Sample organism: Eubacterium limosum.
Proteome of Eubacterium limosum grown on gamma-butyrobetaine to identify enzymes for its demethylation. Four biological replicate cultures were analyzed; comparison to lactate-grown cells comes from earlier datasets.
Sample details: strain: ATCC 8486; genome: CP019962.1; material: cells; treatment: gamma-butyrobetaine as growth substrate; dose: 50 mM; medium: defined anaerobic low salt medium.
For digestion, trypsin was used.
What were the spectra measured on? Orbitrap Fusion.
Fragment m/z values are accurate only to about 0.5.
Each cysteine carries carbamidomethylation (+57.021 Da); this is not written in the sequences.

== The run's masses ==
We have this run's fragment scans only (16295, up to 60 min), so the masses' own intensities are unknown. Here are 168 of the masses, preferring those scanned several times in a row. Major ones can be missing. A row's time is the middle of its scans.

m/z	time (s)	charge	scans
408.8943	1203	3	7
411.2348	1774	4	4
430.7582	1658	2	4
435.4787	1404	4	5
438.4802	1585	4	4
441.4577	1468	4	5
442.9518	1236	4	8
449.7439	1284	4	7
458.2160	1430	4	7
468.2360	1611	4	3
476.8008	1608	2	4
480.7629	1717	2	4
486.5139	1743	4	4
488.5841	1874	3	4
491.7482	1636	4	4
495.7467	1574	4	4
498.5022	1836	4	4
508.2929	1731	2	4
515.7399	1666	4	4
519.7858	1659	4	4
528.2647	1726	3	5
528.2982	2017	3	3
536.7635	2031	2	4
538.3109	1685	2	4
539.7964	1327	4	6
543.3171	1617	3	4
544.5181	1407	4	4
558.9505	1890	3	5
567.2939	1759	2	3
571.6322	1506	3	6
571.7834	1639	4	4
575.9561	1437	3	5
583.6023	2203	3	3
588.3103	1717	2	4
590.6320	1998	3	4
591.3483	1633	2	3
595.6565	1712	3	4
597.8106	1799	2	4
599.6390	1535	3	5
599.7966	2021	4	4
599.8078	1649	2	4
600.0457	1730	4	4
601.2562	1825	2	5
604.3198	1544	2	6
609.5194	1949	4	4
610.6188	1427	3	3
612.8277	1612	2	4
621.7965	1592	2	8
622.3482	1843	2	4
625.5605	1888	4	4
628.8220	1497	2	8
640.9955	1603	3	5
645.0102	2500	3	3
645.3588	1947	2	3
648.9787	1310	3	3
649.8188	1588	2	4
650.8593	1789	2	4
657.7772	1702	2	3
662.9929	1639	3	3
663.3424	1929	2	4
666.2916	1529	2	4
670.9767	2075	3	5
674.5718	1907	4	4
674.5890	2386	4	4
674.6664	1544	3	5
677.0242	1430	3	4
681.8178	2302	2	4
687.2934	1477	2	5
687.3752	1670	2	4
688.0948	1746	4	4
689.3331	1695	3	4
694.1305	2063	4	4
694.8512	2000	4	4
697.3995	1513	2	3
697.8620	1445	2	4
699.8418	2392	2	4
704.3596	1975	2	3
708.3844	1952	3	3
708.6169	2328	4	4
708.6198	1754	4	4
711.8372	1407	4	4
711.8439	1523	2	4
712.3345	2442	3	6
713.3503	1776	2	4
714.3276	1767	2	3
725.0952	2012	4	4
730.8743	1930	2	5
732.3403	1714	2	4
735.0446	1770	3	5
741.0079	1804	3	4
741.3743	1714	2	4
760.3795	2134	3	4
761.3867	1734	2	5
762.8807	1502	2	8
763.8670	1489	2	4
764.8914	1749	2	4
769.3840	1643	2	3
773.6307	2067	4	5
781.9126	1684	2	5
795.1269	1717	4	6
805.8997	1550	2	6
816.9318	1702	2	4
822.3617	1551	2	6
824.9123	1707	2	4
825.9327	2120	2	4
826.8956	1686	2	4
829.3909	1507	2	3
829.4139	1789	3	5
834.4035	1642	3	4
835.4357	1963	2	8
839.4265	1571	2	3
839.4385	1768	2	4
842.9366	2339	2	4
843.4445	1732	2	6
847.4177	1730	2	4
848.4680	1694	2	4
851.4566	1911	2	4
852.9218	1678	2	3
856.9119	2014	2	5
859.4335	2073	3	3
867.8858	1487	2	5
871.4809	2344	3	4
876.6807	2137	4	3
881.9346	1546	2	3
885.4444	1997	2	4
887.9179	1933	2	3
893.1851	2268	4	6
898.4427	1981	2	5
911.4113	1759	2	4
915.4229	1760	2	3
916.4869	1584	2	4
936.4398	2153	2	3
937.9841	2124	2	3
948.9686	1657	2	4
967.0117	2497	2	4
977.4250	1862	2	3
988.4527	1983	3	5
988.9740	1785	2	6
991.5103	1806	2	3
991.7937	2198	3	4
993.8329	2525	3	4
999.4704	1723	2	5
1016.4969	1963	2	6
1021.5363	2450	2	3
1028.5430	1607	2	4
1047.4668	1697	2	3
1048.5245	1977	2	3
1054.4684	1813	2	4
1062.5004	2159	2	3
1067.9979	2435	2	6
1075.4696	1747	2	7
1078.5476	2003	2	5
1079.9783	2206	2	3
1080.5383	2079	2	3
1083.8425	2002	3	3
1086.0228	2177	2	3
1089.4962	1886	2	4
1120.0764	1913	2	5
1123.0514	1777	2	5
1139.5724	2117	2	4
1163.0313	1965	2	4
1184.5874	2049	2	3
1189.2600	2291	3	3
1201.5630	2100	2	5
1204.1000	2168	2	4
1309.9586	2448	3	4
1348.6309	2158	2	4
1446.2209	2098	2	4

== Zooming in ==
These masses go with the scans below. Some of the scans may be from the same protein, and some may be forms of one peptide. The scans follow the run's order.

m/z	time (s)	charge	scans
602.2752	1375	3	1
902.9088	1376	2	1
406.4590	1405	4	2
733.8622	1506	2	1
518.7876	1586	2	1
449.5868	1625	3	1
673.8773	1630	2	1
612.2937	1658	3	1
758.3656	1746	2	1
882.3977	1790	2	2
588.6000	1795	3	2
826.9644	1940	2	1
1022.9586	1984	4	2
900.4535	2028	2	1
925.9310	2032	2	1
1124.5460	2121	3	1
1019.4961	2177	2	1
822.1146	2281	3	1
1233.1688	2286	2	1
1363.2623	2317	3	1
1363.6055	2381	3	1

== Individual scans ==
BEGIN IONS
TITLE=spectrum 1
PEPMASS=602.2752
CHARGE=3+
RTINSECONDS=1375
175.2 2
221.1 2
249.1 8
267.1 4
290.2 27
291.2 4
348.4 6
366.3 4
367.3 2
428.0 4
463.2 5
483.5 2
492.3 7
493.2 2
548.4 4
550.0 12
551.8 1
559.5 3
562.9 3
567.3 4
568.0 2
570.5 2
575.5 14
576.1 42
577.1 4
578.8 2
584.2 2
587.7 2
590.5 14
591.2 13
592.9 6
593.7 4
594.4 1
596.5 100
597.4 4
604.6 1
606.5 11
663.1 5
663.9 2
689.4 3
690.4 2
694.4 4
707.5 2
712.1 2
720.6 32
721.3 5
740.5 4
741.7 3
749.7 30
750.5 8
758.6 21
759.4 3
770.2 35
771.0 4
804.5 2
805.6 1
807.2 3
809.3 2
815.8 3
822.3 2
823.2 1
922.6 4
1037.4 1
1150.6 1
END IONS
Ranked matches:
* EHVDILDENHPTDDR: 99%
Source protein: 2-oxoacid ferredoxin oxidoreductase (B2M23_11695, A0AAC9QUZ7)
Peak labels: 290.2 -> y2 | 740.5 -> y6 | 492.3 -> y8²⁺ | 550.0 -> y9²⁺ | 606.5 -> y10²⁺ | 663.1 -> y11²⁺ | 720.6 -> y12²⁺ | 770.2 -> y13²⁺ | 267.1 -> b2 | 366.3 -> b3 | 822.3 -> b7 | 758.6 -> b13²⁺ | 815.8 -> b14²⁺ | 249.1 -> b2-H2O | 463.2 -> b4-H2O | 576.1 -> b5-H2O | 689.4 -> b6-H2O | 804.5 -> b7-H2O | 749.7 -> b13-H2O²⁺ | 596.5 -> precursor-H2O³⁺ | 367.3 -> b3 13C | 577.1 -> b5-H2O 13C | 690.4 -> b6-H2O 13C | 805.6 -> b7-H2O 13C

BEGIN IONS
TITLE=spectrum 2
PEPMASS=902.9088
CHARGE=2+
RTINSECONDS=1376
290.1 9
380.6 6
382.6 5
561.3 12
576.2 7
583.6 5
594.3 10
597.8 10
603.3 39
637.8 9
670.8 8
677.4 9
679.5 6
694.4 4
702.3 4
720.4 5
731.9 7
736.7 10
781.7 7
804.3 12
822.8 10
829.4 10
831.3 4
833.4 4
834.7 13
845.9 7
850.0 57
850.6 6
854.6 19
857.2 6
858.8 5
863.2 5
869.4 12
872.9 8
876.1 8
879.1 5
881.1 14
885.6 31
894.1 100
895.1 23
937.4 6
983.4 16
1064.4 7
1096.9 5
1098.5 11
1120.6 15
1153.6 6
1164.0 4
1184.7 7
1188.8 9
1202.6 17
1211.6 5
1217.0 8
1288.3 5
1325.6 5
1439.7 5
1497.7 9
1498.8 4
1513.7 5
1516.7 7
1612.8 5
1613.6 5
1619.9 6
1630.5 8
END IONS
Ranked matches:
* EHVDILDENHPTDDR: 99%
Source protein: 2-oxoacid ferredoxin oxidoreductase (B2M23_11695, A0AAC9QUZ7)
Peak labels: 290.1 -> y2 | 603.3 -> y5 | 854.6 -> y7 | 983.4 -> y8 | 1098.5 -> y9 | 1211.6 -> y10 | 1439.7 -> y12 | 720.4 -> y12²⁺ | 594.3 -> b5 | 1202.6 -> b10 | 829.4 -> y14-H2O²⁺ | 576.2 -> b5-H2O | 804.3 -> b7-H2O | 1184.7 -> b10-H2O | 1497.7 -> b13-H2O | 1612.8 -> b14-H2O | 679.5 -> a6 | 894.1 -> precursor-H2O²⁺ | 1613.6 -> b14-H2O 13C

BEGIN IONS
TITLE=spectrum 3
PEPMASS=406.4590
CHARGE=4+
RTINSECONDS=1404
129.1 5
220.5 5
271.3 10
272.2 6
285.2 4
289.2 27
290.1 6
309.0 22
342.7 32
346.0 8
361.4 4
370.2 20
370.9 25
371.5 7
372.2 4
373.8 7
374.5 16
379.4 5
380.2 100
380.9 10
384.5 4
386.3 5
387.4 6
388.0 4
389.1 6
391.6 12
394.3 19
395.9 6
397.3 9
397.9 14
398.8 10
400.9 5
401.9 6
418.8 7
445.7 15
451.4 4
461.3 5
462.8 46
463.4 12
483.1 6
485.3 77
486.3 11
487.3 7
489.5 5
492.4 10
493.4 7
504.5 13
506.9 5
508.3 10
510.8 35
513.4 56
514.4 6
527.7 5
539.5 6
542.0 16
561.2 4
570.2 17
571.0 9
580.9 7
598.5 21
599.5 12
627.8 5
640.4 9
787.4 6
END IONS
Ranked matches:
* RNVDITHFVHDNR: 99%
Source protein: 2-oxoacid ferredoxin oxidoreductase (B2M23_11695, A0AAC9QUZ7)
Peak labels: 289.2 -> y2 | 640.4 -> y5 | 787.4 -> y6 | 394.3 -> y6²⁺ | 462.8 -> y7²⁺ | 309.0 -> y7³⁺ | 513.4 -> y8²⁺ | 342.7 -> y8³⁺ | 570.2 -> y9²⁺ | 380.2 -> y9³⁺ | 370.2 -> b3 | 485.3 -> b4 | 598.5 -> b5 | 492.4 -> b8²⁺ | 542.0 -> b9²⁺ | 504.5 -> y8-H2O²⁺ | 129.1 -> a1 | 486.3 -> b4 13C

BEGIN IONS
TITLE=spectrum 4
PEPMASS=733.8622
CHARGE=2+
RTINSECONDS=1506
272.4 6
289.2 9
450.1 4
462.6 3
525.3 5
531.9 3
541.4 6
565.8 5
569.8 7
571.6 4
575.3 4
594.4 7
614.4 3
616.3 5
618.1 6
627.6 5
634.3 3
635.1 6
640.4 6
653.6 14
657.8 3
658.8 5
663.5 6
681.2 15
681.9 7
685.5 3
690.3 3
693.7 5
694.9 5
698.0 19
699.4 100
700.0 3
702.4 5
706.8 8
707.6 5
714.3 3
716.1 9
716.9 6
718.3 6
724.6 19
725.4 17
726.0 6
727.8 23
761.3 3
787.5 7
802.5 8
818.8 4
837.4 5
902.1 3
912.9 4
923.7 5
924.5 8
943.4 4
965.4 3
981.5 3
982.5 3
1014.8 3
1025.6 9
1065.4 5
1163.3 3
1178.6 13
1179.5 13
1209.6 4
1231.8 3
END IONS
Against scan 3, the neutral mass is about 156.10 Da lighter. Recurring here: that scan's y2, y5, y6 and y9²⁺.
Ranked matches:
* NVDITHFVHDNR: 99%
Source protein: 2-oxoacid ferredoxin oxidoreductase (B2M23_11695, A0AAC9QUZ7)
Peak labels: 289.2 -> y2 | 541.4 -> y4 | 640.4 -> y5 | 787.5 -> y6 | 924.5 -> y7 | 1025.6 -> y8 | 569.8 -> y9²⁺ | 1178.6 -> b10 | 525.3 -> b5-H2O

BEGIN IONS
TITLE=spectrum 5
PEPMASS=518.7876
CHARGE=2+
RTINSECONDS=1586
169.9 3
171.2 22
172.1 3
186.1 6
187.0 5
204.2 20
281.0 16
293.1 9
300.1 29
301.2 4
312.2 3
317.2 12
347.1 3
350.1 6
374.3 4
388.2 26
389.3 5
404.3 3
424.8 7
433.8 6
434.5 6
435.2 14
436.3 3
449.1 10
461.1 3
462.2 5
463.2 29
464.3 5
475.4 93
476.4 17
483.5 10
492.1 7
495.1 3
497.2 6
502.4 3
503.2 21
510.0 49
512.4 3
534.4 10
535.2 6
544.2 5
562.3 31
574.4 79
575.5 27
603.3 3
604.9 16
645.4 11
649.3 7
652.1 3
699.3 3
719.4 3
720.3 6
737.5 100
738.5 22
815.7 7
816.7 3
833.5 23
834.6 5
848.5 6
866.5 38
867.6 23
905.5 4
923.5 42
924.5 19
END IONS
Ranked matches:
* LGEYVSALGK: 99%
Source protein: Glycerol dehydrogenase (PTZ04_04905, A0ABT5UKZ9)
Peak labels: 204.2 -> y2 | 317.2 -> y3 | 388.2 -> y4 | 475.4 -> y5 | 574.4 -> y6 | 737.5 -> y7 | 866.5 -> y8 | 433.8 -> y8²⁺ | 923.5 -> y9 | 171.2 -> b2 | 300.1 -> b3 | 463.2 -> b4 | 562.3 -> b5 | 649.3 -> b6 | 833.5 -> b8 | 186.1 -> y2-H2O | 719.4 -> y7-H2O | 848.5 -> y8-H2O | 905.5 -> y9-H2O | 544.2 -> b5-H2O | 435.2 -> a4 | 510.0 -> precursor-H2O²⁺ | 389.3 -> y4 13C | 464.3 -> b4 13C | 476.4 -> y5 13C | 575.5 -> y6 13C | 738.5 -> y7 13C | 834.6 -> b8 13C | 867.6 -> y8 13C | 924.5 -> y9 13C

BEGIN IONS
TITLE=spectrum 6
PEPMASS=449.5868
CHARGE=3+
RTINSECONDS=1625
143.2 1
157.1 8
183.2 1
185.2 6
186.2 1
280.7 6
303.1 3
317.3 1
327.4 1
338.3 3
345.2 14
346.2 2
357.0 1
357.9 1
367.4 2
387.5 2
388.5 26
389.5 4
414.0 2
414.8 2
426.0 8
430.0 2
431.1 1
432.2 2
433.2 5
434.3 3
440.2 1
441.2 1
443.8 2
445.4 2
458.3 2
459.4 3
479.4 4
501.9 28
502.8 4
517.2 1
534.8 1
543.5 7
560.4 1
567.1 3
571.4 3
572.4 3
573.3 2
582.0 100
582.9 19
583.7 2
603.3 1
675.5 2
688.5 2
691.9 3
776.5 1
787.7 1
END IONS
Ranked matches:
* ALCLITDSGLKR: 99%
Source protein: Glycerol dehydrogenase (PTZ04_04905, A0ABT5UKZ9)
Peak labels: 303.1 -> y2 | 280.7 -> y5²⁺ | 338.3 -> y6²⁺ | 445.4 -> y8²⁺ | 501.9 -> y9²⁺ | 582.0 -> y10²⁺ | 185.2 -> b2 | 345.2 -> b3 | 458.3 -> b4 | 571.4 -> b5 | 157.1 -> a2 or y1-H2O | 388.5 -> y10³⁺ or y7²⁺

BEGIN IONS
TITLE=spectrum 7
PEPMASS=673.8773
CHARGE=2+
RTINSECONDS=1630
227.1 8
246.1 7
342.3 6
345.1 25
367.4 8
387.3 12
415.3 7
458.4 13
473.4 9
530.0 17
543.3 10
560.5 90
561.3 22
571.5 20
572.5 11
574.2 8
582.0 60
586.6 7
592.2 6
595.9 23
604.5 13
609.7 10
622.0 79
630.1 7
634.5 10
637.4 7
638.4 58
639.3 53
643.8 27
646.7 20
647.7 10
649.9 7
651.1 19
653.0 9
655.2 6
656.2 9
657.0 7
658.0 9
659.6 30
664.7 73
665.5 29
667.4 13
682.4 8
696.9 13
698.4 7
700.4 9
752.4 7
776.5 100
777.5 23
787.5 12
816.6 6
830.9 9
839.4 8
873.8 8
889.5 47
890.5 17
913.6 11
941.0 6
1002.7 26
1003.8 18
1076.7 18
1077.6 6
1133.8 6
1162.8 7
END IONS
The same neutral mass as scan 6, at another charge and at about the same time. The peaks in common include scan 6's b3, b4 and y10²⁺.
Ranked matches:
* ALCLITDSGLKR: 99%
Source protein: Glycerol dehydrogenase (PTZ04_04905, A0ABT5UKZ9)
Peak labels: 473.4 -> y4 | 560.5 -> y5 | 776.5 -> y7 | 889.5 -> y8 | 1002.7 -> y9 | 1162.8 -> y10 | 582.0 -> y10²⁺ | 638.4 -> y11²⁺ | 345.1 -> b3 | 458.4 -> b4 | 787.5 -> b7 | 543.3 -> a5 or y5-NH3 | 664.7 -> precursor-H2O²⁺ | 561.3 -> y5 13C | 777.5 -> y7 13C | 890.5 -> y8 13C | 1003.8 -> y9 13C

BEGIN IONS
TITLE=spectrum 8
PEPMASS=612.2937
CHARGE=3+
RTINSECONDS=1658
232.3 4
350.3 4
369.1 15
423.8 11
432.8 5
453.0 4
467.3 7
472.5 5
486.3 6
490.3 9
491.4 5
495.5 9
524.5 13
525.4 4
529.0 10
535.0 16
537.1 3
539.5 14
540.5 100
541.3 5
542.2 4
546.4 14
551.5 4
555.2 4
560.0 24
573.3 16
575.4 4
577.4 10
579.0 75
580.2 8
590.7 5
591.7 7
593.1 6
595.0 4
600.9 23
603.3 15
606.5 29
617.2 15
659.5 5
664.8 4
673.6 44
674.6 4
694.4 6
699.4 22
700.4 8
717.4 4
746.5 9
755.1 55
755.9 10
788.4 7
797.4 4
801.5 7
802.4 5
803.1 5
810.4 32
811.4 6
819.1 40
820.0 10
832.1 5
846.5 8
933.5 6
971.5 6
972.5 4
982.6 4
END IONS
Ranked matches:
* TPQYLNANSFCGLHGR: 99%
Source protein: 2-oxoacid ferredoxin oxidoreductase (B2M23_11695, A0AAC9QUZ7)
Peak labels: 232.3 -> y2 | 369.1 -> y3 | 539.5 -> y5 | 699.4 -> y6 | 846.5 -> y7 | 423.8 -> y7²⁺ | 933.5 -> y8 | 467.3 -> y8²⁺ | 524.5 -> y9²⁺ | 617.2 -> y11²⁺ | 673.6 -> y12²⁺ | 755.1 -> y13²⁺ | 819.1 -> y14²⁺ | 546.4 -> y14³⁺ | 579.0 -> y15³⁺ | 490.3 -> b4 | 603.3 -> b5 | 717.4 -> b6 | 788.4 -> b7 | 495.5 -> b9²⁺ | 560.0 -> y10²⁺ or b10-H2O²⁺ | 606.5 -> precursor-H2O³⁺ | 700.4 -> y6 13C

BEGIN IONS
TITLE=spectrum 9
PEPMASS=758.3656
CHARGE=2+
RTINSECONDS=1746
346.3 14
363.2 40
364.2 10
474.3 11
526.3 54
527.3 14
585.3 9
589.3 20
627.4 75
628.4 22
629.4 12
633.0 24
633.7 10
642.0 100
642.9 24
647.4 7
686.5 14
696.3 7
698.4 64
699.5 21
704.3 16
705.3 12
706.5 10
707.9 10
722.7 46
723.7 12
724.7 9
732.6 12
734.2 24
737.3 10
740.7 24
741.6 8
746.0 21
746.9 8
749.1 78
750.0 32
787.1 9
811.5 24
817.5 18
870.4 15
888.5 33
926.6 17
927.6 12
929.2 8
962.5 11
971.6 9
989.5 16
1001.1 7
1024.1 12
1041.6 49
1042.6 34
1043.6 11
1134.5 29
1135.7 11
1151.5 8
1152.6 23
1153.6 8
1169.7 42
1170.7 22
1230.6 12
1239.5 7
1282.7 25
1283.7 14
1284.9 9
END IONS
Ranked matches: unidentified

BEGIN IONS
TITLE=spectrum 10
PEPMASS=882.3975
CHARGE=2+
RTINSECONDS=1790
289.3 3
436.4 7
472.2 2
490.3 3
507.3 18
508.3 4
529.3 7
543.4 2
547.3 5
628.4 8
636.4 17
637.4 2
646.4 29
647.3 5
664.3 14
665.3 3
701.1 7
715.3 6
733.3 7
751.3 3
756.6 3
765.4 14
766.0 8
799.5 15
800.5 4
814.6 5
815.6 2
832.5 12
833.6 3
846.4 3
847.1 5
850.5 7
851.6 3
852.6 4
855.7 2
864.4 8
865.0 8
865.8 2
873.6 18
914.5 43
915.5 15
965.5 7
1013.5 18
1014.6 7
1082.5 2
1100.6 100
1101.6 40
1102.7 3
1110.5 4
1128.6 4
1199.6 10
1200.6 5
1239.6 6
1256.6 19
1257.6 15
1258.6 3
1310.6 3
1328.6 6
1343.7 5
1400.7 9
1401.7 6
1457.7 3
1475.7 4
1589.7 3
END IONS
Ranked matches:
* SFEGSGVSVDYEAFNR: 99%
Source protein: Glycerol dehydrogenase (PTZ04_04905, A0ABT5UKZ9)
Peak labels: 289.3 -> y2 | 436.4 -> y3 | 507.3 -> y4 | 636.4 -> y5 | 799.5 -> y6 | 914.5 -> y7 | 1013.5 -> y8 | 1100.6 -> y9 | 1199.6 -> y10 | 1256.6 -> y11 | 1343.7 -> y12 | 1400.7 -> y13 | 701.1 -> y13²⁺ | 765.4 -> y14²⁺ | 508.3 -> b5 | 664.3 -> b7 | 751.3 -> b8 | 850.5 -> b9 | 965.5 -> b10 | 1128.6 -> b11 | 1257.6 -> b12 | 1328.6 -> b13 | 1475.7 -> b14 | 1589.7 -> b15 | 1082.5 -> y9-H2O | 547.3 -> b6-H2O | 646.4 -> b7-H2O | 733.3 -> b8-H2O | 832.5 -> b9-H2O | 1110.5 -> b11-H2O | 1310.6 -> b13-H2O | 1457.7 -> b14-H2O | 873.6 -> precursor-H2O²⁺ | 637.4 -> y5 13C | 665.3 -> b7 13C | 800.5 -> y6 13C | 833.6 -> b9-H2O 13C | 851.6 -> b9 13C | 915.5 -> y7 13C | 1014.6 -> y8 13C | 1101.6 -> y9 13C | 1200.6 -> y10 13C | 1258.6 -> b12 13C | 1401.7 -> y13 13C

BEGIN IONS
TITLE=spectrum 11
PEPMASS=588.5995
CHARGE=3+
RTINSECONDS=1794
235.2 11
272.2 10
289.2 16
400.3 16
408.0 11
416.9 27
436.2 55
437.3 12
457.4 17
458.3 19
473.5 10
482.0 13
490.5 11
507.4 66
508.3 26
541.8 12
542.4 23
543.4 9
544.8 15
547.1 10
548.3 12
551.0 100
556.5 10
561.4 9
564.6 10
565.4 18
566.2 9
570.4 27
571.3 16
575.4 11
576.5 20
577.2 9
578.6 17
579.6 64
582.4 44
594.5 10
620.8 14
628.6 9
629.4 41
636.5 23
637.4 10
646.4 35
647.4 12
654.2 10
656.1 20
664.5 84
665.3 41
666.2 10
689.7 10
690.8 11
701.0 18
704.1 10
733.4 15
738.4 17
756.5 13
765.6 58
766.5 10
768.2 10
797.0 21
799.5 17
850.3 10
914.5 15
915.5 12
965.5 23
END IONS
Same neutral mass as scan 10, in a different charge state and at about the same time. Shared peaks include scan 10's b10, y2, y3, y4, y6, y7, y13²⁺ and y14²⁺.
Ranked matches:
* SFEGSGVSVDYEAFNR: 99%
Source protein: Glycerol dehydrogenase (PTZ04_04905, A0ABT5UKZ9)
Peak labels: 289.2 -> y2 | 436.2 -> y3 | 507.4 -> y4 | 799.5 -> y6 | 914.5 -> y7 | 551.0 -> y9²⁺ | 701.0 -> y13²⁺ | 765.6 -> y14²⁺ | 235.2 -> b2 | 565.4 -> b6 | 664.5 -> b7 | 965.5 -> b10 | 738.4 -> b14²⁺ | 646.4 -> b7-H2O | 437.3 -> y3 13C | 647.4 -> b7-H2O 13C | 665.3 -> b7 13C

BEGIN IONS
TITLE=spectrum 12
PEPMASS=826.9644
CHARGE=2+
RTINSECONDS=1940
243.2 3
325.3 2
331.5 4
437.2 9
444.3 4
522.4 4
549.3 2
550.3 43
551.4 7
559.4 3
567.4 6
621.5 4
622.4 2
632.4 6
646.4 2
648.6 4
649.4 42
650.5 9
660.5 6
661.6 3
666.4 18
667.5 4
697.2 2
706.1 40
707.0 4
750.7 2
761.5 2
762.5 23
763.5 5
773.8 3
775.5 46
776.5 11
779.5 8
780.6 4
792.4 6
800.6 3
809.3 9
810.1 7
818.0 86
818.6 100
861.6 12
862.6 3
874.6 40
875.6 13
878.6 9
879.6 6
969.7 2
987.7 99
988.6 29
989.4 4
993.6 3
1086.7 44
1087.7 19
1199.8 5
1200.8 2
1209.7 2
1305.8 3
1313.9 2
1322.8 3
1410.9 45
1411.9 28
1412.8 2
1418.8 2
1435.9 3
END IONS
Ranked matches:
* QNPNLVLVDTDIIAK: 99%
Source protein: Glycerol dehydrogenase (PTZ04_04905, A0ABT5UKZ9)
Peak labels: 444.3 -> y4 | 559.4 -> y5 | 660.5 -> y6 | 775.5 -> y7 | 874.6 -> y8 | 987.7 -> y9 | 1086.7 -> y10 | 1199.8 -> y11 | 1313.9 -> y12 | 1410.9 -> y13 | 706.1 -> y13²⁺ | 243.2 -> b2 | 567.4 -> b5 | 666.4 -> b6 | 779.5 -> b7 | 878.6 -> b8 | 993.6 -> b9 | 1209.7 -> b11 | 1322.8 -> b12 | 1435.9 -> b13 | 969.7 -> y9-H2O | 437.2 -> b4-NH3 | 549.3 -> b5-H2O | 550.3 -> b5-NH3 | 649.4 -> b6-NH3 | 761.5 -> b7-H2O | 762.5 -> b7-NH3 | 861.6 -> b8-NH3 | 1305.8 -> b12-NH3 | 1418.8 -> b13-NH3 | 818.0 -> precursor-H2O²⁺ | 551.4 -> b5-NH3 13C | 650.5 -> b6-NH3 13C | 661.6 -> y6 13C | 667.5 -> b6 13C | 763.5 -> b7-NH3 13C | 776.5 -> y7 13C | 780.6 -> b7 13C | 862.6 -> b8-NH3 13C | 875.6 -> y8 13C | 879.6 -> b8 13C | 988.6 -> y9 13C | 1087.7 -> y10 13C | 1200.8 -> y11 13C | 1411.9 -> y13 13C

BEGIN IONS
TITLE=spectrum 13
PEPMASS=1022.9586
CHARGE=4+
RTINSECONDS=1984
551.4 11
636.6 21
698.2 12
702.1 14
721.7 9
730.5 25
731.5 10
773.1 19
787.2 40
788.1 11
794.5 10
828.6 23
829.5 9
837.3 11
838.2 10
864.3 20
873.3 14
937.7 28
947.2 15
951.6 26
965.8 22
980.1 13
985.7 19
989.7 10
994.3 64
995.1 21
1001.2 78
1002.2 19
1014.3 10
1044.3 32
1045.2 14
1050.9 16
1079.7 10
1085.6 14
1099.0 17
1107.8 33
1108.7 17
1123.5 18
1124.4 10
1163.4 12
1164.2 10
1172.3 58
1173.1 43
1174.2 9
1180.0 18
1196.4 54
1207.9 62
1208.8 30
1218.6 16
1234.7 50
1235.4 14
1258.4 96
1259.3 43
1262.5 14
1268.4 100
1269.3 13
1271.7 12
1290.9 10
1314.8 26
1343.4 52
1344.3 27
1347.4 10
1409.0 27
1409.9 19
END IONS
Ranked matches: unassigned

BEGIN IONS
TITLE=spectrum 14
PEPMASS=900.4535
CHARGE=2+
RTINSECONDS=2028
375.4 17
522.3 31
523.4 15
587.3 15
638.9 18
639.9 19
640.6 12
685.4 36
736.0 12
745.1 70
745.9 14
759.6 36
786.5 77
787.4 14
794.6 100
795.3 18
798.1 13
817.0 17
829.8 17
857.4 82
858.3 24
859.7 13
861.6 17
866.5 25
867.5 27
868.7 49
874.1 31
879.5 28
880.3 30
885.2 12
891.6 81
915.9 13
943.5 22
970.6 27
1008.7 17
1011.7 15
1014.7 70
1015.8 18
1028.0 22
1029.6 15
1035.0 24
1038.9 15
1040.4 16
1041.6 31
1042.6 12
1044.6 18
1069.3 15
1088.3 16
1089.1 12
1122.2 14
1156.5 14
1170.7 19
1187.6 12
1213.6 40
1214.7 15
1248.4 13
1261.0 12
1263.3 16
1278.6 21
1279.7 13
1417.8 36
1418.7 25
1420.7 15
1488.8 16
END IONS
Ranked matches:
* LVVAGM(+15.99)GDALATYFEAR: 99%
Source protein: Glycerol dehydrogenase (PTZ04_04905, A0ABT5UKZ9)
Peak labels: 375.4 -> y3 | 522.3 -> y4 | 685.4 -> y5 | 786.5 -> y6 | 857.4 -> y7 | 970.6 -> y8 | 1041.6 -> y9 | 1156.5 -> y10 | 1213.6 -> y11 | 1417.8 -> y13 | 1488.8 -> y14 | 745.1 -> y14²⁺ | 794.6 -> y15²⁺ | 587.3 -> b6 | 759.6 -> b8 | 943.5 -> b10 | 1014.7 -> b11 | 1278.6 -> b13 | 891.6 -> precursor-H2O²⁺ | 787.4 -> y6 13C | 858.3 -> y7 13C | 1015.8 -> b11 13C | 1042.6 -> y9 13C | 1214.7 -> y11 13C | 1279.7 -> b13 13C | 1418.7 -> y13 13C

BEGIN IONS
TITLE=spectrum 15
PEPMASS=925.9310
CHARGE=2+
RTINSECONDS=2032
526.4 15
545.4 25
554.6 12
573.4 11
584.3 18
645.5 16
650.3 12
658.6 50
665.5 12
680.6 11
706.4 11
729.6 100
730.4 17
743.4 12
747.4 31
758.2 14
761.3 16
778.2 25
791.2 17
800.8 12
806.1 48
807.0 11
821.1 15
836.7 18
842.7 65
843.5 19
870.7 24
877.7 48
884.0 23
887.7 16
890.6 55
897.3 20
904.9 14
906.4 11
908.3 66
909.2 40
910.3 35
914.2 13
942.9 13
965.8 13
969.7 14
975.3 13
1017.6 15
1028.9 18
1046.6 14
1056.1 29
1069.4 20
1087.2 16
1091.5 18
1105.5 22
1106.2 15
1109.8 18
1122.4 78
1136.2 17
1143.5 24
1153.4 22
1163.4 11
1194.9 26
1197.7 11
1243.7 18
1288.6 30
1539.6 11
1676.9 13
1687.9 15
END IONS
Ranked matches:
* YANDDDEWIALEQIR: 90%
Source protein: GntR family transcriptional regulator (B2M23_12305, A0AAC9W3P2)
Peak labels: 545.4 -> y4 | 658.6 -> y5 | 729.6 -> y6 | 842.7 -> y7 | 1028.9 -> y8 | 1687.9 -> y14 | 1676.9 -> b14 | 1105.5 -> b9-NH3 | 1288.6 -> b11-H2O

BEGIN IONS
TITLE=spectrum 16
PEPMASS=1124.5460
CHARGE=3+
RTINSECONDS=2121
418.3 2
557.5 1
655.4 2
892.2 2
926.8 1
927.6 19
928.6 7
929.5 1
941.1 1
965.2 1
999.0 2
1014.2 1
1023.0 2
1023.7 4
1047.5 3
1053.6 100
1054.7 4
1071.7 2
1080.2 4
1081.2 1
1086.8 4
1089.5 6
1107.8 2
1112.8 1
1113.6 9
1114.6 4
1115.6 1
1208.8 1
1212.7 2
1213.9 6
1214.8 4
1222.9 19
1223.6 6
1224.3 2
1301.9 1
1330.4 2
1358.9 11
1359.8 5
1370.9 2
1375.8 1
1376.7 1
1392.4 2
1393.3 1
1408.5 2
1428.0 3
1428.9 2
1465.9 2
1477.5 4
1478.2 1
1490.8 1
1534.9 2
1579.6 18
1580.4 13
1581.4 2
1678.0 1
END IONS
Ranked matches: unknown

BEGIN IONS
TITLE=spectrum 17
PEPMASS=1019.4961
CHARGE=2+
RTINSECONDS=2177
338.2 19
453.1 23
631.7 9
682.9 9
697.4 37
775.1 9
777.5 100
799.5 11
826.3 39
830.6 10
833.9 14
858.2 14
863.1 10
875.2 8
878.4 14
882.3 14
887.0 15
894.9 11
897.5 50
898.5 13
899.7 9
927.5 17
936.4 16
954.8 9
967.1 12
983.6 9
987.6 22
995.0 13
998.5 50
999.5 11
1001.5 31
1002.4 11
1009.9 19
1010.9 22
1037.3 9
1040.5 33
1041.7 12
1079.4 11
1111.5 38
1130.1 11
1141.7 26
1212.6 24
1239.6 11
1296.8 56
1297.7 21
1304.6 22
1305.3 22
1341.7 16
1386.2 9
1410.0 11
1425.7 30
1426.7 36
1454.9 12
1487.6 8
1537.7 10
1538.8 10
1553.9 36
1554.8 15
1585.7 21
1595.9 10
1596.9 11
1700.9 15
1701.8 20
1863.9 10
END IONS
Ranked matches:
* IAEEGLEGQLTAELMDYR: 99%
Source protein: Cyclopropane-fatty-acyl-phospholipid synthase (PTZ04_13855, A0ABT5URN2)
Peak labels: 338.2 -> y2 | 453.1 -> y3 | 697.4 -> y5 | 826.3 -> y6 | 897.5 -> y7 | 998.5 -> y8 | 1111.5 -> y9 | 1239.6 -> y10 | 1296.8 -> y11 | 1425.7 -> y12 | 1538.8 -> y13 | 1595.9 -> y14 | 863.1 -> y15²⁺ | 799.5 -> b8 | 927.5 -> b9 | 1040.5 -> b10 | 1141.7 -> b11 | 1212.6 -> b12 | 1341.7 -> b13 | 1454.9 -> b14 | 1585.7 -> b15 | 1700.9 -> b16 | 1863.9 -> b17 | 898.5 -> y7 13C | 999.5 -> y8 13C | 1041.7 -> b10 13C | 1297.7 -> y11 13C | 1596.9 -> y14 13C

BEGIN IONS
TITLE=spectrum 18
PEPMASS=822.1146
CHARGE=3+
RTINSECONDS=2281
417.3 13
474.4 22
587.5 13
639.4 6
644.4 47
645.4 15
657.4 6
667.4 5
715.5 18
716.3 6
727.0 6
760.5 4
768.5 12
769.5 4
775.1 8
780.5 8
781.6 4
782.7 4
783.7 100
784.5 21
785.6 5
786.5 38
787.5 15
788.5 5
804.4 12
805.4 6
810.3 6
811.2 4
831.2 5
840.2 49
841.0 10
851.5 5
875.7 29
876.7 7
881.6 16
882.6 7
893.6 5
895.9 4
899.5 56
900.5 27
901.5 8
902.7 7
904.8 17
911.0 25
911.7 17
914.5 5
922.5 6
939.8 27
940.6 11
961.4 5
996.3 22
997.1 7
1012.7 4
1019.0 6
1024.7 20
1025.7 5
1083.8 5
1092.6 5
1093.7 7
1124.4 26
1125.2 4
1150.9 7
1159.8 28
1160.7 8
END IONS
Ranked matches:
* SVLEDLELPNDQVLLAAGIGQAAK: 99%
Source protein: 2-oxoacid ferredoxin oxidoreductase (B2M23_11695, A0AAC9QUZ7)
Peak labels: 417.3 -> y4 | 474.4 -> y5 | 587.5 -> y6 | 644.4 -> y7 | 715.5 -> y8 | 1012.7 -> y11 | 904.8 -> y18²⁺ | 657.4 -> b6 | 899.5 -> b8 | 875.7 -> b16²⁺ | 911.0 -> b17²⁺ | 939.8 -> b18²⁺ | 996.3 -> b19²⁺ | 1024.7 -> b20²⁺ | 1124.4 -> b22²⁺ | 1159.8 -> b23²⁺ | 639.4 -> b6-H2O | 1092.6 -> b10-H2O | 768.5 -> y9-H2O or b7-H2O | 783.7 -> y16²⁺ or b14²⁺ | 786.5 -> y9 or b7 | 840.2 -> y17²⁺ or b15²⁺ | 881.6 -> y10-H2O or b8-H2O | 645.4 -> y7 13C | 716.3 -> y8 13C | 900.5 -> b8 13C

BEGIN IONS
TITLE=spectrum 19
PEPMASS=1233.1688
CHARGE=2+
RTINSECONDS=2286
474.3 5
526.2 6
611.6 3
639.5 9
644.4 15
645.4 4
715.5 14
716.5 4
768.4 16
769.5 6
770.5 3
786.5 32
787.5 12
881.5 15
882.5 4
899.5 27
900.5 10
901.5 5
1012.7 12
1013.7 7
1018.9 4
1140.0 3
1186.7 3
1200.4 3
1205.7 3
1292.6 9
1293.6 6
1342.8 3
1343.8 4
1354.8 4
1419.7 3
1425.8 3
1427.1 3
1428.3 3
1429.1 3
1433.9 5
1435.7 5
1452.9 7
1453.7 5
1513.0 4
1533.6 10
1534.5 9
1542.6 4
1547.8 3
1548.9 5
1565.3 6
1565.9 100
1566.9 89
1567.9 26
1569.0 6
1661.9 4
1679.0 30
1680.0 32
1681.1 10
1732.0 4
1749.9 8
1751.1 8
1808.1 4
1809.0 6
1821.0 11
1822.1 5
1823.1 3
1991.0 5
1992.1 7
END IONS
Ranked matches:
* SVLEDLELPNDQVLLAAGIGQ(+0.98)AAK: 65%
* SVLEDLELPNDQVLLAAGIGQAAK with an M+1 precursor: 25%
Source protein: 2-oxoacid ferredoxin oxidoreductase (B2M23_11695, A0AAC9QUZ7)
Peak labels for the first candidate: 1566.9 -> y16 | 1680.0 -> y17 | 1809.0 -> y18 | 786.5 -> b7 | 899.5 -> b8 | 1565.9 -> b14 | 1679.0 -> b15 | 1749.9 -> b16 | 1821.0 -> b17 | 1991.0 -> b19 | 526.2 -> b5-H2O | 639.5 -> b6-H2O | 768.4 -> b7-H2O | 881.5 -> b8-H2O | 1435.7 -> b13-NH3 | 1547.8 -> b14-H2O | 1732.0 -> b16-H2O | 1567.9 -> y16 13C | 1681.1 -> y17 13C | 1751.1 -> b16 13C | 1822.1 -> b17 13C | 1992.1 -> b19 13C

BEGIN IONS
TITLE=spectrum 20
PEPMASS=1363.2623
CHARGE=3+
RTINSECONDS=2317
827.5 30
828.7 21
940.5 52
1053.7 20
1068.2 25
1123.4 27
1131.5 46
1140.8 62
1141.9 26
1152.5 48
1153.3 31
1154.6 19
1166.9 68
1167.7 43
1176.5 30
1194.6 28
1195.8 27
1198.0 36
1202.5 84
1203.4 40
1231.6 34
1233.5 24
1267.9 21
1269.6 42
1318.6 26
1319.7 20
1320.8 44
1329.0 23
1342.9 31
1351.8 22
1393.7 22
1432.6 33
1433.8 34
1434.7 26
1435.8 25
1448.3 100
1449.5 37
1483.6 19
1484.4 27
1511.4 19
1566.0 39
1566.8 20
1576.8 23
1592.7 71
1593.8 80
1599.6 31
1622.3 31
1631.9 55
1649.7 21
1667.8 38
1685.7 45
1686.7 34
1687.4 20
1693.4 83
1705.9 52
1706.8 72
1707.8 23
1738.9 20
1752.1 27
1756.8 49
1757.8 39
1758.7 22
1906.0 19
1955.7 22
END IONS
Ranked matches:
* ACEASNASTCAAGTTTMAAQNLAELCYDTLIEEGFM(+15.99)AK: 90%
Source protein: Glycerol dehydrogenase (PTZ04_04905, A0ABT5UKZ9)
Peak labels: 827.5 -> y7 | 940.5 -> y8 | 1053.7 -> y9 | 1154.6 -> y10 | 1269.6 -> y11 | 1432.6 -> y12 | 1592.7 -> y13 | 1705.9 -> y14 | 1906.0 -> y16 | 1131.5 -> y19²⁺ | 1166.9 -> y20²⁺ | 1202.5 -> y21²⁺ | 1267.9 -> y22²⁺ | 1318.6 -> y23²⁺ | 1483.6 -> y27²⁺ | 1649.7 -> y30²⁺ | 1123.4 -> b11 | 1194.6 -> b12 | 1685.7 -> b17 | 1756.8 -> b18 | 1955.7 -> b20 | 1329.0 -> b26²⁺ | 1176.5 -> b12-H2O | 1233.5 -> b13-H2O | 1622.3 -> b31-H2O²⁺ | 1195.8 -> b12 13C | 1593.8 -> y13 13C | 1686.7 -> b17 13C | 1757.8 -> b18 13C

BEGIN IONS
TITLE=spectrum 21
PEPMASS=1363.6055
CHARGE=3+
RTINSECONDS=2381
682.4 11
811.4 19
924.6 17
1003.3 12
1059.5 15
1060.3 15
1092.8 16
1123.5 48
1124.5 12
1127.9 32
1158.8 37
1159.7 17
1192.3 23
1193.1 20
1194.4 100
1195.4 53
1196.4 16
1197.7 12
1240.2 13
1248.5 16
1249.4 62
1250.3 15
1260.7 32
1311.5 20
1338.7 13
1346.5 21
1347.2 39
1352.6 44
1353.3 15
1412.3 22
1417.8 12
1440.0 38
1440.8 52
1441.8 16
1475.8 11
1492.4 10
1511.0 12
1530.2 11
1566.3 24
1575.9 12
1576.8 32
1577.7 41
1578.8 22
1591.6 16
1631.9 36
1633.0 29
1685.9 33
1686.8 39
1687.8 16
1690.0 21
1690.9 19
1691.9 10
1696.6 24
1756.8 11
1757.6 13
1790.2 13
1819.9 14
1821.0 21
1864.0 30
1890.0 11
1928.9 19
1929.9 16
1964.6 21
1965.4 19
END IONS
Ranked matches:
* ACEASNASTCAAGTTTM(+15.99)AAQNLAELCYDTLIEEGFMAK with an M+1 precursor: 85%
Source protein: Glycerol dehydrogenase (PTZ04_04905, A0ABT5UKZ9)
Peak labels: 682.4 -> y6 | 811.4 -> y7 | 924.6 -> y8 | 1576.8 -> y13 | 1690.0 -> y14 | 1890.0 -> y16 | 1158.8 -> y20²⁺ | 1928.9 -> y36²⁺ | 1123.5 -> b11 | 1352.6 -> b14 | 1475.8 -> b28²⁺ | 1819.9 -> y34-H2O²⁺ | 1194.4 -> y21²⁺ or b12 | 1124.5 -> b11 13C | 1690.9 -> y14 13C

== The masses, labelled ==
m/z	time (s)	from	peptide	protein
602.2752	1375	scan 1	EHVDILDENHPTDDR	2-oxoacid ferredoxin oxidoreductase (A0AAC9QUZ7)
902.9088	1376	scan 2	EHVDILDENHPTDDR	2-oxoacid ferredoxin oxidoreductase (A0AAC9QUZ7)
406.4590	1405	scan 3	RNVDITHFVHDNR	2-oxoacid ferredoxin oxidoreductase (A0AAC9QUZ7)
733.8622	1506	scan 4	NVDITHFVHDNR	2-oxoacid ferredoxin oxidoreductase (A0AAC9QUZ7)
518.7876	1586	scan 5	LGEYVSALGK	Glycerol dehydrogenase (A0ABT5UKZ9)
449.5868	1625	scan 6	ALCLITDSGLKR	Glycerol dehydrogenase (A0ABT5UKZ9)
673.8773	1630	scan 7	ALCLITDSGLKR	Glycerol dehydrogenase (A0ABT5UKZ9)
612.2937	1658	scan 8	TPQYLNANSFCGLHGR	2-oxoacid ferredoxin oxidoreductase (A0AAC9QUZ7)
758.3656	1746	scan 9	unknown	-
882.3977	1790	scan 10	SFEGSGVSVDYEAFNR	Glycerol dehydrogenase (A0ABT5UKZ9)
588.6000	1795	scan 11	SFEGSGVSVDYEAFNR	Glycerol dehydrogenase (A0ABT5UKZ9)
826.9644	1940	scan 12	QNPNLVLVDTDIIAK	Glycerol dehydrogenase (A0ABT5UKZ9)
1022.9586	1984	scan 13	unknown	-
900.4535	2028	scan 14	LVVAGM(+15.99)GDALATYFEAR	Glycerol dehydrogenase (A0ABT5UKZ9)
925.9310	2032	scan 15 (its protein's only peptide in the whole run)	YANDDDEWIALEQIR	GntR family transcriptional regulator (A0AAC9W3P2) (rests on one peptide)
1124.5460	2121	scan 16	unknown	-
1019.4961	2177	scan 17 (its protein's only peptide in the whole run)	IAEEGLEGQLTAELMDYR	Cyclopropane-fatty-acyl-phospholipid synthase (A0ABT5URN2) (rests on one peptide)
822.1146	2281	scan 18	SVLEDLELPNDQVLLAAGIGQAAK	2-oxoacid ferredoxin oxidoreductase (A0AAC9QUZ7)
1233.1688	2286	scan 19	SVLEDLELPNDQVLLAAGIGQ(+0.98)AAK (uncertain)	2-oxoacid ferredoxin oxidoreductase (A0AAC9QUZ7)
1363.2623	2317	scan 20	ACEASNASTCAAGTTTMAAQNLAELCYDTLIEEGFM(+15.99)AK	Glycerol dehydrogenase (A0ABT5UKZ9)
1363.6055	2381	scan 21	ACEASNASTCAAGTTTM(+15.99)AAQNLAELCYDTLIEEGFMAK with an M+1 precursor	Glycerol dehydrogenase (A0ABT5UKZ9)

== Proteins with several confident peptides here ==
- Scans 1, 2, 3, 4, 8, 18 and 19: 5 peptides of 2-oxoacid ferredoxin oxidoreductase (B2M23_11695, A0AAC9QUZ7). These scans cover residues 26-65, 105-117 and 209-223 of its 281 residues.
- Scans 5, 6, 7, 10, 11, 12, 14, 20 and 21: 6 peptides of Glycerol dehydrogenase (PTZ04_04905, A0ABT5UKZ9). These scans cover residues 21-30, 32-43, 51-66, 145-159 and 164-218 of its 364 residues.